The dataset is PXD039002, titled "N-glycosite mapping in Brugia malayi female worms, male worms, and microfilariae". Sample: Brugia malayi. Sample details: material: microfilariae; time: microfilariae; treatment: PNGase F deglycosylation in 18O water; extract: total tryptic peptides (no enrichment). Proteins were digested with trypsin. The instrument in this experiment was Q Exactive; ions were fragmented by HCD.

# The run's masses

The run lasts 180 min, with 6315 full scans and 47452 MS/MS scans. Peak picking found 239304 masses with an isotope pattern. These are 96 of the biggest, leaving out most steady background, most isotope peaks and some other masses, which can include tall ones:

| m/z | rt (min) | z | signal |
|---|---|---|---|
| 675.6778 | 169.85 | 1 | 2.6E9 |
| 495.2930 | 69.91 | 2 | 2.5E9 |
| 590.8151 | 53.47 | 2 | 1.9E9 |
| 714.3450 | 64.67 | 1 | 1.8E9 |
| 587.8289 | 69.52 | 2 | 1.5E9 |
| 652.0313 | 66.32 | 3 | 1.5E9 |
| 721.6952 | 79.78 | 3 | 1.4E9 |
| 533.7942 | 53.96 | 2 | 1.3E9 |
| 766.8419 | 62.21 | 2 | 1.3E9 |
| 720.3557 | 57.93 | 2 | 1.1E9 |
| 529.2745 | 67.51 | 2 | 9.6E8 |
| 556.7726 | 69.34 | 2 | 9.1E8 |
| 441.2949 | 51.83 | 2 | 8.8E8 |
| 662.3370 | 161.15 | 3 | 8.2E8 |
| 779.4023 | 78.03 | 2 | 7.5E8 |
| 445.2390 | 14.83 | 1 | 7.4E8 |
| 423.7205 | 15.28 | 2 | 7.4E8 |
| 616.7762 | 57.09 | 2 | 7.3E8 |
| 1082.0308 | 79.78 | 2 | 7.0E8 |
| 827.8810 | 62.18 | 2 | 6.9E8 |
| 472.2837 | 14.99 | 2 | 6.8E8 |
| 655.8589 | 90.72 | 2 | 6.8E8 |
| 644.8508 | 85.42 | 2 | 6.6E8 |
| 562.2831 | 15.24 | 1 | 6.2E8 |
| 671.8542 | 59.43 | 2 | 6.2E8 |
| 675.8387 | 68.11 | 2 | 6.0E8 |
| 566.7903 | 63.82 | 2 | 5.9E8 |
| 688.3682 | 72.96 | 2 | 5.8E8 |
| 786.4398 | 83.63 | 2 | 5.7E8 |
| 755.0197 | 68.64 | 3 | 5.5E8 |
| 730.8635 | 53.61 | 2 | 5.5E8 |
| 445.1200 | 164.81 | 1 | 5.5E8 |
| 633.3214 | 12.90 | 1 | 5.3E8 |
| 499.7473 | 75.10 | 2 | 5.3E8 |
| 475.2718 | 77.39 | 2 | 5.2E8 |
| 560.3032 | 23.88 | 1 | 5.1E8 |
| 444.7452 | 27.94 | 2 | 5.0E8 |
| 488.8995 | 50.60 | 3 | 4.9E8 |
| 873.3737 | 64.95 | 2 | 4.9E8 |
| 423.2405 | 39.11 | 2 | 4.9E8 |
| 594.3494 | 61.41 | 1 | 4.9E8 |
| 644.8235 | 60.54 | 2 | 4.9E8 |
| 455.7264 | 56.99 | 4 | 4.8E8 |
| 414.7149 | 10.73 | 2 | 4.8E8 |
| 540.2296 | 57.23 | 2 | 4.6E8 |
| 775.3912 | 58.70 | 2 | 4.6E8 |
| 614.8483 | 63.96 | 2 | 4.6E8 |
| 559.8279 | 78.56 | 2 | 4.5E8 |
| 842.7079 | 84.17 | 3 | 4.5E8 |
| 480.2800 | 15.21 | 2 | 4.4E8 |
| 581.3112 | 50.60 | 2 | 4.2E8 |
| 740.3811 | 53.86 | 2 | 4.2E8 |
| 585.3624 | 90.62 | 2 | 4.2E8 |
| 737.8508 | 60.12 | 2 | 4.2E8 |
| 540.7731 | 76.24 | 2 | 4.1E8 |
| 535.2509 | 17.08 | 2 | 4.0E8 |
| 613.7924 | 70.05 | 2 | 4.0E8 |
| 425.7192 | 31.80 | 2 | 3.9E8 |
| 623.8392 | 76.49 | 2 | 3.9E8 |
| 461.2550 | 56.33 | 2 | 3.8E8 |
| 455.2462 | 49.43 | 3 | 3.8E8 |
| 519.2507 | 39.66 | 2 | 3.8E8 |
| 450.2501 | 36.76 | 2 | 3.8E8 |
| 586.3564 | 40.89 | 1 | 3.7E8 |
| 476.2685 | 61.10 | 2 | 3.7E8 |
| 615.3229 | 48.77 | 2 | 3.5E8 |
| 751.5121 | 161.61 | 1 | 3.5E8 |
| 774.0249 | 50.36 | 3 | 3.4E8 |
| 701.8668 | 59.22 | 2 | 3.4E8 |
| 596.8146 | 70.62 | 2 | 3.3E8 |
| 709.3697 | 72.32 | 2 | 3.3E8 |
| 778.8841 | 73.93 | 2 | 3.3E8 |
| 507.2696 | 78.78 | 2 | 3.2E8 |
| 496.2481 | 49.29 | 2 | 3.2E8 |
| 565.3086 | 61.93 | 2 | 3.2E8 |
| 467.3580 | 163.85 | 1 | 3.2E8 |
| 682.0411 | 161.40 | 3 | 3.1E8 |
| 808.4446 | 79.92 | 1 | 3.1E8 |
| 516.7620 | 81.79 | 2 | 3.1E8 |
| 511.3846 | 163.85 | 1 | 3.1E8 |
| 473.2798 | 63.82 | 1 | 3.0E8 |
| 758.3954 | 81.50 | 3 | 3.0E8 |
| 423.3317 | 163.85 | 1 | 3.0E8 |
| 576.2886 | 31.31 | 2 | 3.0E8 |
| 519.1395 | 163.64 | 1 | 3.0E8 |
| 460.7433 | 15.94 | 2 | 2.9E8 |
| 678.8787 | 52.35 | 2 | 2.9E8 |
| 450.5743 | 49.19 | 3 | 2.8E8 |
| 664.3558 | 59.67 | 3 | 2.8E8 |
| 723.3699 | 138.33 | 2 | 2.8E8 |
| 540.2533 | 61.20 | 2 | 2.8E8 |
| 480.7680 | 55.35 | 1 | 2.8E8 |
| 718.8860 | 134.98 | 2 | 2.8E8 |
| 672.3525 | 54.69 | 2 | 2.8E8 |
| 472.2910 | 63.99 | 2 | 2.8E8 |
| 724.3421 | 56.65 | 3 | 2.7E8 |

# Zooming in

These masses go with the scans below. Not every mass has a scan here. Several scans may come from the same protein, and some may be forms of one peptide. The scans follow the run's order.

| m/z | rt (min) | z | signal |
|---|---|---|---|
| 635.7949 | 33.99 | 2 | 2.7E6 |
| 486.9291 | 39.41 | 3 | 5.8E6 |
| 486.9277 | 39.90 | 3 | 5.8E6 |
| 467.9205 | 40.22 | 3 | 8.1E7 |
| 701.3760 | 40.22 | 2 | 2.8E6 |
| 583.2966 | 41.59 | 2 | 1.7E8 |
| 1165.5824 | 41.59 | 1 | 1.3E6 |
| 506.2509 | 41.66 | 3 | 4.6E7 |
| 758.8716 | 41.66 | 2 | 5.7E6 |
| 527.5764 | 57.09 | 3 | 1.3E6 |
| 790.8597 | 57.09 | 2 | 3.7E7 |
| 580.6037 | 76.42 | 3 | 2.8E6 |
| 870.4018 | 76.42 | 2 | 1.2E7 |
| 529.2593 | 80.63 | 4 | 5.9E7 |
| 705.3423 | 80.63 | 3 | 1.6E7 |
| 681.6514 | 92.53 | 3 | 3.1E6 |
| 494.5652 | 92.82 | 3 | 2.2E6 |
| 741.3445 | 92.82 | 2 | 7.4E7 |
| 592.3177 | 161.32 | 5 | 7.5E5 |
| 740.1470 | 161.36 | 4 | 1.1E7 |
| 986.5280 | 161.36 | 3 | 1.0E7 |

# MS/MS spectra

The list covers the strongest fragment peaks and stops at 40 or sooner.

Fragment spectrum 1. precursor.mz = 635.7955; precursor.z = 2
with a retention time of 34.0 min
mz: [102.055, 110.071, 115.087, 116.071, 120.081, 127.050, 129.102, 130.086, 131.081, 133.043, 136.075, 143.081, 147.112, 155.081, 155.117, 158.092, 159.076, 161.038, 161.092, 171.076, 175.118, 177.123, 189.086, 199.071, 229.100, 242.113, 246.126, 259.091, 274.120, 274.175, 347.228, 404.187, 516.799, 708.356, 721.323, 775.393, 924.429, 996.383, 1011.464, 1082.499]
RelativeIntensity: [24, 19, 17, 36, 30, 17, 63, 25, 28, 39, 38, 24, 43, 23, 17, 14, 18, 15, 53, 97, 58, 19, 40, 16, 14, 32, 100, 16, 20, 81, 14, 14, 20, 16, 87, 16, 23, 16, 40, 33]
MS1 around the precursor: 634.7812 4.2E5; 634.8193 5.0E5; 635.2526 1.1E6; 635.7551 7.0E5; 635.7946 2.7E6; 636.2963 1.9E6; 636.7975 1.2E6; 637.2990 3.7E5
Likeliest peptide: TSASSEEMTSLK (prob. 0.99)
From: Heat shock protein 90 (bma-hsp-90, A0A0H5S7Y7)
Ion assignments:
- 102.055: Imm-E
- 129.102: y1-H2O
- 130.086: y1-NH3
- 147.112: y1
- 161.092: a2
- 171.076: b2-H2O
- 189.086: b2
- 242.113: b3-H2O
- 347.228: y3
- 708.356: y6
- 924.429: y8
- 1011.464: y9
- 1082.499: y10

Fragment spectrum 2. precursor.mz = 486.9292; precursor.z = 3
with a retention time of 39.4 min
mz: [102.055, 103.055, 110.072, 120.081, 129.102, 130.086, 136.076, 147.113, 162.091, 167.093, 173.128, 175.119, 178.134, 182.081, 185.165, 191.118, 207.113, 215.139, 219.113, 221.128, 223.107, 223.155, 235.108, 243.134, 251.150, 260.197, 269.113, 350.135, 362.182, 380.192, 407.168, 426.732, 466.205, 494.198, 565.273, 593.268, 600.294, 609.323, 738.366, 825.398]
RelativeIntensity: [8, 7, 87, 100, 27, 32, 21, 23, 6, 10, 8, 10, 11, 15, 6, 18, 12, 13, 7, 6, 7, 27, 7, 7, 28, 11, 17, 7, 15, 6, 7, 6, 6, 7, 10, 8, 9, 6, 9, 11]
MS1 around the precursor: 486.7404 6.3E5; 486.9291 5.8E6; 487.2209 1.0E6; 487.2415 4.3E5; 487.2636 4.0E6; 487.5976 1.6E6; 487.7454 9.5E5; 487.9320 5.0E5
Likeliest peptide: HLEINPDH[Carbamidomethyl]SVIK (prob. 0.40)
From: Heat shock protein 90 (bma-hsp-90, A0A0H5S7Y7), if the peptide is right
Ion assignments:
- 102.055: Imm-E
- 110.072: Imm-H
- 129.102: y1-H2O
- 130.086: y1-NH3
- 147.113: y1
- 215.139: y4-NH3^2
- 223.155: a2
- 243.134: LE internal
- 251.150: b2
- 260.197: y2
- 362.182: b3-H2O
- 380.192: b3
- 407.168: PDH[Carbamidomethyl] internal
- 426.732: y7^2
- 494.198: PDH[Carbamidomethyl]S internal
- 593.268: PDH[Carbamidomethyl]SV internal
- 600.294: b10^2

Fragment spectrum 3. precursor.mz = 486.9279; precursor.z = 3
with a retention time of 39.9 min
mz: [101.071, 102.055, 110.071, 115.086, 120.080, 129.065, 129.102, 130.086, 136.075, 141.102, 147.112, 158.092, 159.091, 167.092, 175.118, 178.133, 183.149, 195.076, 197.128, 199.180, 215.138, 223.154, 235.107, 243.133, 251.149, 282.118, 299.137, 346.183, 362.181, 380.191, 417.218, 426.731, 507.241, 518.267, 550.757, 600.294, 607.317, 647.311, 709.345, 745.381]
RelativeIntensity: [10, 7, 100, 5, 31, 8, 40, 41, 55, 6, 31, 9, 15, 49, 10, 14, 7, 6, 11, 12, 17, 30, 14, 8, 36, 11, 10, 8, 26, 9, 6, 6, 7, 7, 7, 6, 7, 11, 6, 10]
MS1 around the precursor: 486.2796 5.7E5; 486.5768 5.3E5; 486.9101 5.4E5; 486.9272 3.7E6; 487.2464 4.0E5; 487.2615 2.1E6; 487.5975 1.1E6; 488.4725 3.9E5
Likeliest peptide: HLEINPDH[Carbamidomethyl]SVIK (prob. 0.70)
From: Heat shock protein 90 (bma-hsp-90, A0A0H5S7Y7), if the peptide is right
Ion assignments:
- 102.055: Imm-E
- 110.071: Imm-H
- 129.102: y1-H2O
- 130.086: y1-NH3
- 147.112: y1
- 215.138: y4-NH3^2
- 223.154: a2
- 243.133: LE internal
- 251.149: b2
- 282.118: H[Carbamidomethyl]S internal
- 362.181: b3-H2O
- 380.191: b3
- 426.731: y7^2
- 507.241: b8^2
- 550.757: b9^2
- 600.294: b10^2
- 607.317: b5

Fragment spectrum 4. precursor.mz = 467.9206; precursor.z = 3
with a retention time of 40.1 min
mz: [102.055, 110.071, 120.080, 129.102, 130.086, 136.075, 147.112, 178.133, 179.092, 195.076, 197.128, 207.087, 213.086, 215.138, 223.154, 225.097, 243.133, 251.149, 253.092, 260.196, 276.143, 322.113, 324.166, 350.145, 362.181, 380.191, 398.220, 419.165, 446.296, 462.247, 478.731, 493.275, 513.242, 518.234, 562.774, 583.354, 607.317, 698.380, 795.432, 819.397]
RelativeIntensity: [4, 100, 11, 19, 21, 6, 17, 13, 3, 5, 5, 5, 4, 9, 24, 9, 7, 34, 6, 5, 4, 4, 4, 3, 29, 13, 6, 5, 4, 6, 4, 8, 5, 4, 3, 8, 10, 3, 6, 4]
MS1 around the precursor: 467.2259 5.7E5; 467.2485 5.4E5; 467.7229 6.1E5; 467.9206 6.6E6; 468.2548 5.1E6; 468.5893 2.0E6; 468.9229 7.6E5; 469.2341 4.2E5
Likeliest peptide: HLEINPDHSVIK (prob. 0.99)
From: Heat shock protein 90 (bma-hsp-90, A0A0H5S7Y7)
Ion assignments:
- 102.055: Imm-E
- 110.071: Imm-H
- 129.102: y1-H2O
- 130.086: y1-NH3
- 147.112: y1
- 207.087: HS-H2O internal
- 213.086: PD internal
- 215.138: y4-NH3^2
- 223.154: a2
- 225.097: HS internal
- 243.133: LE internal
- 251.149: b2
- 253.092: DH internal
- 260.196: y2
- 324.166: HSV internal
- 350.145: PDH internal
- 362.181: b3-H2O
- 380.191: b3
- 398.220: y7^2
- 446.296: y4
- 462.247: parent-NH3^3
- 478.731: b8^2
- 493.275: b4
- 513.242: b9-H2O^2
- 562.774: b10-H2O^2
- 583.354: y5
- 607.317: b5
- 698.380: y6
- 795.432: y7
- 819.397: b7

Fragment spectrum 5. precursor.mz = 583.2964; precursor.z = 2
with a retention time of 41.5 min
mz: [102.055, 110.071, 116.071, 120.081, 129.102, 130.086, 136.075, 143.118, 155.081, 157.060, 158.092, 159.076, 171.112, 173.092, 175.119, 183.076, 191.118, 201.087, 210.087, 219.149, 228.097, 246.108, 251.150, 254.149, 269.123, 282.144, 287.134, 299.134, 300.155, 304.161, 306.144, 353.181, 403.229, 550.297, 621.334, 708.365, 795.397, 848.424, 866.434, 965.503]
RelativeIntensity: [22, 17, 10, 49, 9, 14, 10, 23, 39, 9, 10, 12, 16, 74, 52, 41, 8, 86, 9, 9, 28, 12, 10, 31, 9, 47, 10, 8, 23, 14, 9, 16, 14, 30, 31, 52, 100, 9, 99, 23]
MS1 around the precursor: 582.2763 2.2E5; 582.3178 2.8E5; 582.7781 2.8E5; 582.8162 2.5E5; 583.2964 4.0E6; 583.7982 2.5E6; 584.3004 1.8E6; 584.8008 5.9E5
Likeliest peptide: EAVASSAFVER (prob. 0.99)
From: Heat shock protein 90 (bma-hsp-90, A0A0H5S7Y7)
Ion assignments:
- 102.055: a1
- 120.081: Imm-F
- 143.118: AV-CO internal
- 158.092: y1-NH3
- 159.076: AS internal
- 171.112: AV internal
- 173.092: a2
- 175.119: y1
- 183.076: b2-H2O
- 201.087: b2
- 228.097: ASS-H2O internal
- 246.108: ASS internal
- 282.144: b3-H2O
- 287.134: y2-NH3
- 300.155: b3
- 304.161: y2
- 306.144: SAF internal
- 353.181: b4-H2O
- 403.229: y3
- 550.297: y4
- 621.334: y5
- 708.365: y6
- 795.397: y7
- 848.424: y8-H2O
- 866.434: y8
- 965.503: y9

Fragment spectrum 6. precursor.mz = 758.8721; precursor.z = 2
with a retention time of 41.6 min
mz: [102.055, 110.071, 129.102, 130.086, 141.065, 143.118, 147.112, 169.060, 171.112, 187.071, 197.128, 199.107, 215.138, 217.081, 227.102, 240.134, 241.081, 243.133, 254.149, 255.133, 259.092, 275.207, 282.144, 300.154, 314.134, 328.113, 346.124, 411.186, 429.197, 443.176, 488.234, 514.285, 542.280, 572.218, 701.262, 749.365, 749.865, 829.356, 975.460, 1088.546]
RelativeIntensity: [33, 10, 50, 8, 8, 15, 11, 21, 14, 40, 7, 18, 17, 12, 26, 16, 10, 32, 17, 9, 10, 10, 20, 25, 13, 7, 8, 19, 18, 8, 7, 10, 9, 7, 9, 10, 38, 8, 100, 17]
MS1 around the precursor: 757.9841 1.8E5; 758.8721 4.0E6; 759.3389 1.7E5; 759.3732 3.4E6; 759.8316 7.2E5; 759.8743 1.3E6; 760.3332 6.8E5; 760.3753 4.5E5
Likeliest peptide: EGLELPESEEEKK (prob. 0.99)
From: Heat shock protein 90 (bma-hsp-90, A0A0H5S7Y7)
Ion assignments:
- 102.055: a1
- 129.102: y1-H2O
- 130.086: y1-NH3
- 143.118: GL-CO internal
- 147.112: y1
- 169.060: b2-H2O
- 171.112: GL internal
- 187.071: b2
- 199.107: PE-CO internal
- 215.138: LE-CO internal
- 217.081: ES internal
- 227.102: PE internal
- 241.081: EE-H2O internal
- 243.133: LE internal
- 259.092: EE internal
- 275.207: y2
- 282.144: b3-H2O
- 300.154: b3
- 314.134: PES internal
- 328.113: ESE-H2O internal
- 346.124: ESE internal
- 411.186: b4-H2O
- 429.197: b4
- 443.176: PESE internal
- 488.234: y8^2
- 514.285: a5
- 542.280: b5
- 572.218: PESEE internal
- 701.262: PESEEE internal
- 749.365: y6
- 749.865: parent-H2O^2
- 975.460: y8
- 1088.546: y9

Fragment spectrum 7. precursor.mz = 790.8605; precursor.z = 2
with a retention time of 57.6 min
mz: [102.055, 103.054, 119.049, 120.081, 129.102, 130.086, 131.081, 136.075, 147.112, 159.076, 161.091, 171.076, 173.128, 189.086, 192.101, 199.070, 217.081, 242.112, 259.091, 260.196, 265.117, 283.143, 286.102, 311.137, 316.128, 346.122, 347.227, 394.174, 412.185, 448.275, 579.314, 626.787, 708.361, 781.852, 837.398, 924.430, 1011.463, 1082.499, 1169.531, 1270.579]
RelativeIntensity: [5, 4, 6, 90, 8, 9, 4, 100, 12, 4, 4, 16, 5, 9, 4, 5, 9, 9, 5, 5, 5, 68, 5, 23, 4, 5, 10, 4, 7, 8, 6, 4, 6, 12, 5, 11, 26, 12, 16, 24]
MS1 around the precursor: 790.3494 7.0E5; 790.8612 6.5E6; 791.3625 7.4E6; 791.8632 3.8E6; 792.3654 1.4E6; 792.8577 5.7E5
Compared with scan 1, this peptide measures about 310.13 Da heavier. Recurring here: that scan's y1, y3, y6, y8, y9 and y10.
Likeliest peptide: FYTSASSEEMTSLK (prob. 0.99)
From: Heat shock protein 90 (bma-hsp-90, A0A0H5S7Y7)
Ion assignments:
- 102.055: Imm-E
- 120.081: Imm-F
- 129.102: y1-H2O
- 130.086: y1-NH3
- 131.081: SA-CO internal
- 136.075: Imm-Y
- 147.112: y1
- 159.076: SA internal
- 161.091: TS-CO internal
- 171.076: TS-H2O internal
- 189.086: TS internal
- 199.070: SE-H2O internal
- 217.081: SE internal
- 259.091: EE internal
- 260.196: y2
- 265.117: YT internal
- 283.143: a2
- 311.137: b2
- 346.122: SEE internal
- 347.227: y3
- 394.174: b3-H2O
- 412.185: b3
- 448.275: y4
- 579.314: y5
- 626.787: y12-H2O^2
- 708.361: y6
- 781.852: parent-H2O^2
- 837.398: y7
- 924.430: y8
- 1011.463: y9
- 1082.499: y10
- 1169.531: y11
- 1270.579: y12

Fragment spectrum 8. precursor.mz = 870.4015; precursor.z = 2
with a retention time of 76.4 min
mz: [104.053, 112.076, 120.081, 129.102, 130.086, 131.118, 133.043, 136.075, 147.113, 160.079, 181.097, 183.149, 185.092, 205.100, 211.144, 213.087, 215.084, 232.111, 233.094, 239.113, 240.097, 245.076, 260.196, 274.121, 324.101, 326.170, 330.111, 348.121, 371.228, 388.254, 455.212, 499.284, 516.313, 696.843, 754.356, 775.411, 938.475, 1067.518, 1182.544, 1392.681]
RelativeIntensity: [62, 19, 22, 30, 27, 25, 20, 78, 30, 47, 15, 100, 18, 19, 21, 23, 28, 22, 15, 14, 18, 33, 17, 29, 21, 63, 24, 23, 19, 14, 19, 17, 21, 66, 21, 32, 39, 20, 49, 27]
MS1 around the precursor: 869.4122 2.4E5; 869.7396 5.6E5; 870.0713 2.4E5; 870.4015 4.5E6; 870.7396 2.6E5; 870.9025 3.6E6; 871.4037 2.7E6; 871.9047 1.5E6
Likeliest peptide: MTDPIDEYC[Carbamidomethyl]VQQLK (prob. 0.99)
From: Heat shock protein 90 (bma-hsp-90, A0A0H5S7Y7)
Ion assignments:
- 104.053: Imm-M
- 129.102: y1-H2O
- 130.086: y1-NH3
- 133.043: Imm-C(cam)
- 136.075: Imm-Y
- 147.113: y1
- 183.149: PI-CO internal
- 185.092: DP-CO internal
- 205.100: a2
- 211.144: PI internal
- 213.087: DP internal
- 215.084: b2-H2O
- 233.094: b2
- 245.076: DE internal
- 260.196: y2
- 324.101: YC[Carbamidomethyl] internal
- 326.170: DPI internal
- 330.111: b3-H2O
- 348.121: b3
- 371.228: y3-NH3
- 388.254: y3
- 455.212: PIDE internal
- 499.284: y4-NH3
- 516.313: y4
- 696.843: y11^2
- 754.356: y12^2
- 775.411: y6
- 938.475: y7
- 1067.518: y8
- 1182.544: y9
- 1392.681: y11

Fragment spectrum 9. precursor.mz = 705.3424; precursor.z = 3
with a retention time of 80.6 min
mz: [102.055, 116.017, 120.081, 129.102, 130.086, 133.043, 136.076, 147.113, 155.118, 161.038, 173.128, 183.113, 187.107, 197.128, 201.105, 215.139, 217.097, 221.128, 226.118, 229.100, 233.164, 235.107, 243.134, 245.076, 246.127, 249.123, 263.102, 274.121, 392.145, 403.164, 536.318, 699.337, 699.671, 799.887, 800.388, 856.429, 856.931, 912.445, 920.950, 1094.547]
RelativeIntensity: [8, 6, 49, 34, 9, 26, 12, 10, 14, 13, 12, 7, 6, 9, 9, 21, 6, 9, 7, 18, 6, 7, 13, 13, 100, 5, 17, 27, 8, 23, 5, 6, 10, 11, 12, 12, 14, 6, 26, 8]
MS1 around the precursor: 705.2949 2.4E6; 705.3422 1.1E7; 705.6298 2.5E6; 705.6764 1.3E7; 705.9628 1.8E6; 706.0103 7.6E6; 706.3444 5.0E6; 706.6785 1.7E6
Likeliest peptide: C[Carbamidomethyl]LELFDEIAEDKDNFKK (prob. 0.90)
From: Heat shock protein 90 (bma-hsp-90, A0A0H5S7Y7)
Ion assignments:
- 102.055: Imm-E
- 120.081: Imm-F
- 129.102: y1-H2O
- 130.086: y1-NH3
- 133.043: a1
- 147.113: y1
- 215.139: LE-CO internal
- 235.107: FD-CO internal
- 243.134: LE internal
- 245.076: DE internal
- 246.127: a2
- 263.102: FD internal
- 274.121: b2
- 392.145: FDE internal
- 403.164: b3
- 536.318: y4
- 699.337: parent-H2O^3
- 699.671: parent-NH3^3
- 799.887: y13^2
- 800.388: y13^2 M+1
- 856.429: y14^2
- 856.931: y14^2 M+1
- 912.445: y15-NH3^2
- 920.950: y15^2
- 1094.547: y9

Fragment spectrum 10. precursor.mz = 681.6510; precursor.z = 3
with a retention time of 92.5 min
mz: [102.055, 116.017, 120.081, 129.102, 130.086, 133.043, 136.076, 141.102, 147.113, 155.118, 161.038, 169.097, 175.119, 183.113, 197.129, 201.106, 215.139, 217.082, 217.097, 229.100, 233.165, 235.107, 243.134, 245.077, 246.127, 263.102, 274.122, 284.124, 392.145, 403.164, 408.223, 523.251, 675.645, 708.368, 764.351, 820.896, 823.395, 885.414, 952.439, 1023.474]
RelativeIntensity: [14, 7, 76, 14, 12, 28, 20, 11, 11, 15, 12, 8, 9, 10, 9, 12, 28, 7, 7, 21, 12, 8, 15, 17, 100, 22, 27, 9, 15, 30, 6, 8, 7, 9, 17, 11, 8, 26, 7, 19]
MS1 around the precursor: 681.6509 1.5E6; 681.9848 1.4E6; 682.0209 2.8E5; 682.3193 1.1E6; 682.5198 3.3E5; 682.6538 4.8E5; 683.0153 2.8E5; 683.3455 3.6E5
Compared with scan 9, the neutral mass is about 71.07 Da lighter. Recurring here: that scan's b2, b3 and y1. Shifted by that mass, divided by the ion's charge: that scan's y9 to 1023.474 (y8 here), y13^2 to 764.351 (y12^2 here), y14^2 to 820.896 (y13^2 here), y15^2 to 885.414 (y14^2 here).
Likeliest peptide: C[Carbamidomethyl]LELFDEIAEDK[Carbamidomethyl]DNFK (prob. 0.90)
From: Heat shock protein 90 (bma-hsp-90, A0A0H5S7Y7)
Ion assignments:
- 102.055: Imm-E
- 120.081: Imm-F
- 129.102: y1-H2O
- 130.086: y1-NH3
- 133.043: a1
- 147.113: y1
- 215.139: LE-CO internal
- 217.082: DE-CO internal
- 235.107: FD-CO internal
- 243.134: LE internal
- 245.077: DE internal
- 246.127: a2
- 263.102: FD internal
- 274.122: b2
- 392.145: FDE internal
- 403.164: b3
- 408.223: y3
- 523.251: y4
- 675.645: parent-H2O^3
- 708.368: y5
- 764.351: y12^2
- 820.896: y13^2
- 823.395: y6
- 885.414: y14^2
- 952.439: y7
- 1023.474: y8

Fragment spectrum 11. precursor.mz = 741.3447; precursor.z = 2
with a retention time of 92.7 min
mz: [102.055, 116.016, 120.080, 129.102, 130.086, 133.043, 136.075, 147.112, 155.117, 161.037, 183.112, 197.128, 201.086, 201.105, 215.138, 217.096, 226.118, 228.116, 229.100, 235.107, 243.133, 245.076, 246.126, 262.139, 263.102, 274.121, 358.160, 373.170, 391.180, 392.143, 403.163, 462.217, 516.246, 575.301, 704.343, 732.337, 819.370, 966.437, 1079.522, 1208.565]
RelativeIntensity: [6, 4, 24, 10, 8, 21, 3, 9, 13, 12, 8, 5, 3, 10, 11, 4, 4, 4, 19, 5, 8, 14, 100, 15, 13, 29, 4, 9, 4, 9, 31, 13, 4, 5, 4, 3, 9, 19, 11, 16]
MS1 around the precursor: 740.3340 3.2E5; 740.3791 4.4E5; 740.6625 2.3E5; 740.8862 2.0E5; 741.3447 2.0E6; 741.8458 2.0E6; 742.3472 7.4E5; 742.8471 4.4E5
Against scan 10, the neutral mass is about 561.26 Da lighter. Recurring here: scan 10's b2, b3 and y1. Shifted by that mass: that scan's y6 to 262.139 (y2 here), y7 to 391.180 (y3 here), y8 to 462.217 (y4 here).
Likeliest peptide: C[Carbamidomethyl]LELFDEIAEDK (prob. 0.99)
From: Heat shock protein 90 (bma-hsp-90, A0A0H5S7Y7)
Ion assignments:
- 102.055: Imm-E
- 120.080: Imm-F
- 129.102: y1-H2O
- 130.086: y1-NH3
- 133.043: a1
- 147.112: y1
- 201.086: AE internal
- 215.138: LE-CO internal
- 235.107: FD-CO internal
- 243.133: LE internal
- 245.076: DE internal
- 246.126: a2
- 262.139: y2
- 263.102: FD internal
- 274.121: b2
- 358.160: DEI internal
- 373.170: y3-H2O
- 391.180: y3
- 392.143: FDE internal
- 403.163: b3
- 462.217: y4
- 516.246: b4
- 575.301: y5
- 704.343: y6
- 732.337: parent-H2O^2
- 819.370: y7
- 966.437: y8
- 1079.522: y9
- 1208.565: y10

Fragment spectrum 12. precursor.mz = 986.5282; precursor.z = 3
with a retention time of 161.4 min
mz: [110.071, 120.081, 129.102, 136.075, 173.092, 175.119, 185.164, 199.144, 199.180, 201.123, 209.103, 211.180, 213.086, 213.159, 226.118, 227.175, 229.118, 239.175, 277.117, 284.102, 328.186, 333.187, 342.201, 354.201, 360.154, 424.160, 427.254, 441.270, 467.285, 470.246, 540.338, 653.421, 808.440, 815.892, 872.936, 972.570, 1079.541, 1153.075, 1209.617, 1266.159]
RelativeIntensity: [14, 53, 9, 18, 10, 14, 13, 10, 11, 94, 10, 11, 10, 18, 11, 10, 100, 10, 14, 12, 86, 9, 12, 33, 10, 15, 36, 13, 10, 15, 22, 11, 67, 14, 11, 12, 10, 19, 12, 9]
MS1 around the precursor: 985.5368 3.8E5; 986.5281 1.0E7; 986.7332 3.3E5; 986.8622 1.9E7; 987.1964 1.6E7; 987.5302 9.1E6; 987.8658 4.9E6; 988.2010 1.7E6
Likeliest peptide: DLVVLLFETALLSSGFSLEDPQLHASR (prob. 0.90)
From: Heat shock protein 90 (bma-hsp-90, A0A0H5S7Y7)
Ion assignments:
- 110.071: Imm-H
- 120.081: Imm-F
- 173.092: TA internal
- 175.119: y1
- 185.164: LV-CO internal
- 199.144: VV internal
- 199.180: LL-CO internal
- 201.123: a2
- 209.103: HA internal
- 213.086: DP internal
- 213.159: LV internal
- 226.118: PQ internal
- 227.175: LL internal
- 229.118: b2
- 277.117: FE internal
- 328.186: b3
- 333.187: y3
- 427.254: b4
- 470.246: y4
- 540.338: b5
- 653.421: b6
- 808.440: y7
- 815.892: y15^2
- 1079.541: y20^2
- 1153.075: y21^2
- 1209.617: y22^2
- 1266.159: y23^2

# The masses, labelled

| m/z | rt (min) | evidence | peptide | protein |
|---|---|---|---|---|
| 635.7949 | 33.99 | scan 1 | TSASSEEMTSLK | bma-hsp-90 |
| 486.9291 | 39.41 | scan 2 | HLEINPDH[Carbamidomethyl]SVIK (only a guess) | bma-hsp-90, if the peptide is right |
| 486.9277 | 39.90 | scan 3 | HLEINPDH[Carbamidomethyl]SVIK (uncertain) | bma-hsp-90, if the peptide is right |
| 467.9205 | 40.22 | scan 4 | HLEINPDHSVIK | bma-hsp-90 |
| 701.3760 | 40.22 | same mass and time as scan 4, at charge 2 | HLEINPDHSVIK | bma-hsp-90 |
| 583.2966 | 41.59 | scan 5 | EAVASSAFVER | bma-hsp-90 |
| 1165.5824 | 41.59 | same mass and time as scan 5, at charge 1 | EAVASSAFVER | bma-hsp-90 |
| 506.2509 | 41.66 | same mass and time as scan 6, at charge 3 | EGLELPESEEEKK | bma-hsp-90 |
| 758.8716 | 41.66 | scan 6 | EGLELPESEEEKK | bma-hsp-90 |
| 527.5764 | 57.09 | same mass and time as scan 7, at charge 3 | FYTSASSEEMTSLK | bma-hsp-90 |
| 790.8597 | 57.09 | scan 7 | FYTSASSEEMTSLK | bma-hsp-90 |
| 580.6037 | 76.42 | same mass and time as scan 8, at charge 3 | MTDPIDEYC[Carbamidomethyl]VQQLK | bma-hsp-90 |
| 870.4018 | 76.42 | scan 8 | MTDPIDEYC[Carbamidomethyl]VQQLK | bma-hsp-90 |
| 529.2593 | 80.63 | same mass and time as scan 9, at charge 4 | C[Carbamidomethyl]LELFDEIAEDKDNFKK | bma-hsp-90 |
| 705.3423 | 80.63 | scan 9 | C[Carbamidomethyl]LELFDEIAEDKDNFKK | bma-hsp-90 |
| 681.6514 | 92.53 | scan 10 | C[Carbamidomethyl]LELFDEIAEDK[Carbamidomethyl]DNFK | bma-hsp-90 |
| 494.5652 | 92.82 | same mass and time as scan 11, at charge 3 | C[Carbamidomethyl]LELFDEIAEDK | bma-hsp-90 |
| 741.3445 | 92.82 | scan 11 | C[Carbamidomethyl]LELFDEIAEDK | bma-hsp-90 |
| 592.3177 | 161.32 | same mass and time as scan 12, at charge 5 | DLVVLLFETALLSSGFSLEDPQLHASR | bma-hsp-90 |
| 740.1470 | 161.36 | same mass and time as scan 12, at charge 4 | DLVVLLFETALLSSGFSLEDPQLHASR | bma-hsp-90 |
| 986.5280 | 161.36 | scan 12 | DLVVLLFETALLSSGFSLEDPQLHASR | bma-hsp-90 |

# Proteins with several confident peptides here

- Scans 1, 4, 5, 6, 7, 8, 9, 10, 11 and 12: 10 peptides of Heat shock protein 90 (bma-hsp-90, A0A0H5S7Y7). These scans cover residues 402-418, 447-460, 482-492, 503-516, 529-541, 615-626 and 643-669 of its 717 residues. Scans 2 and 3 may belong here too.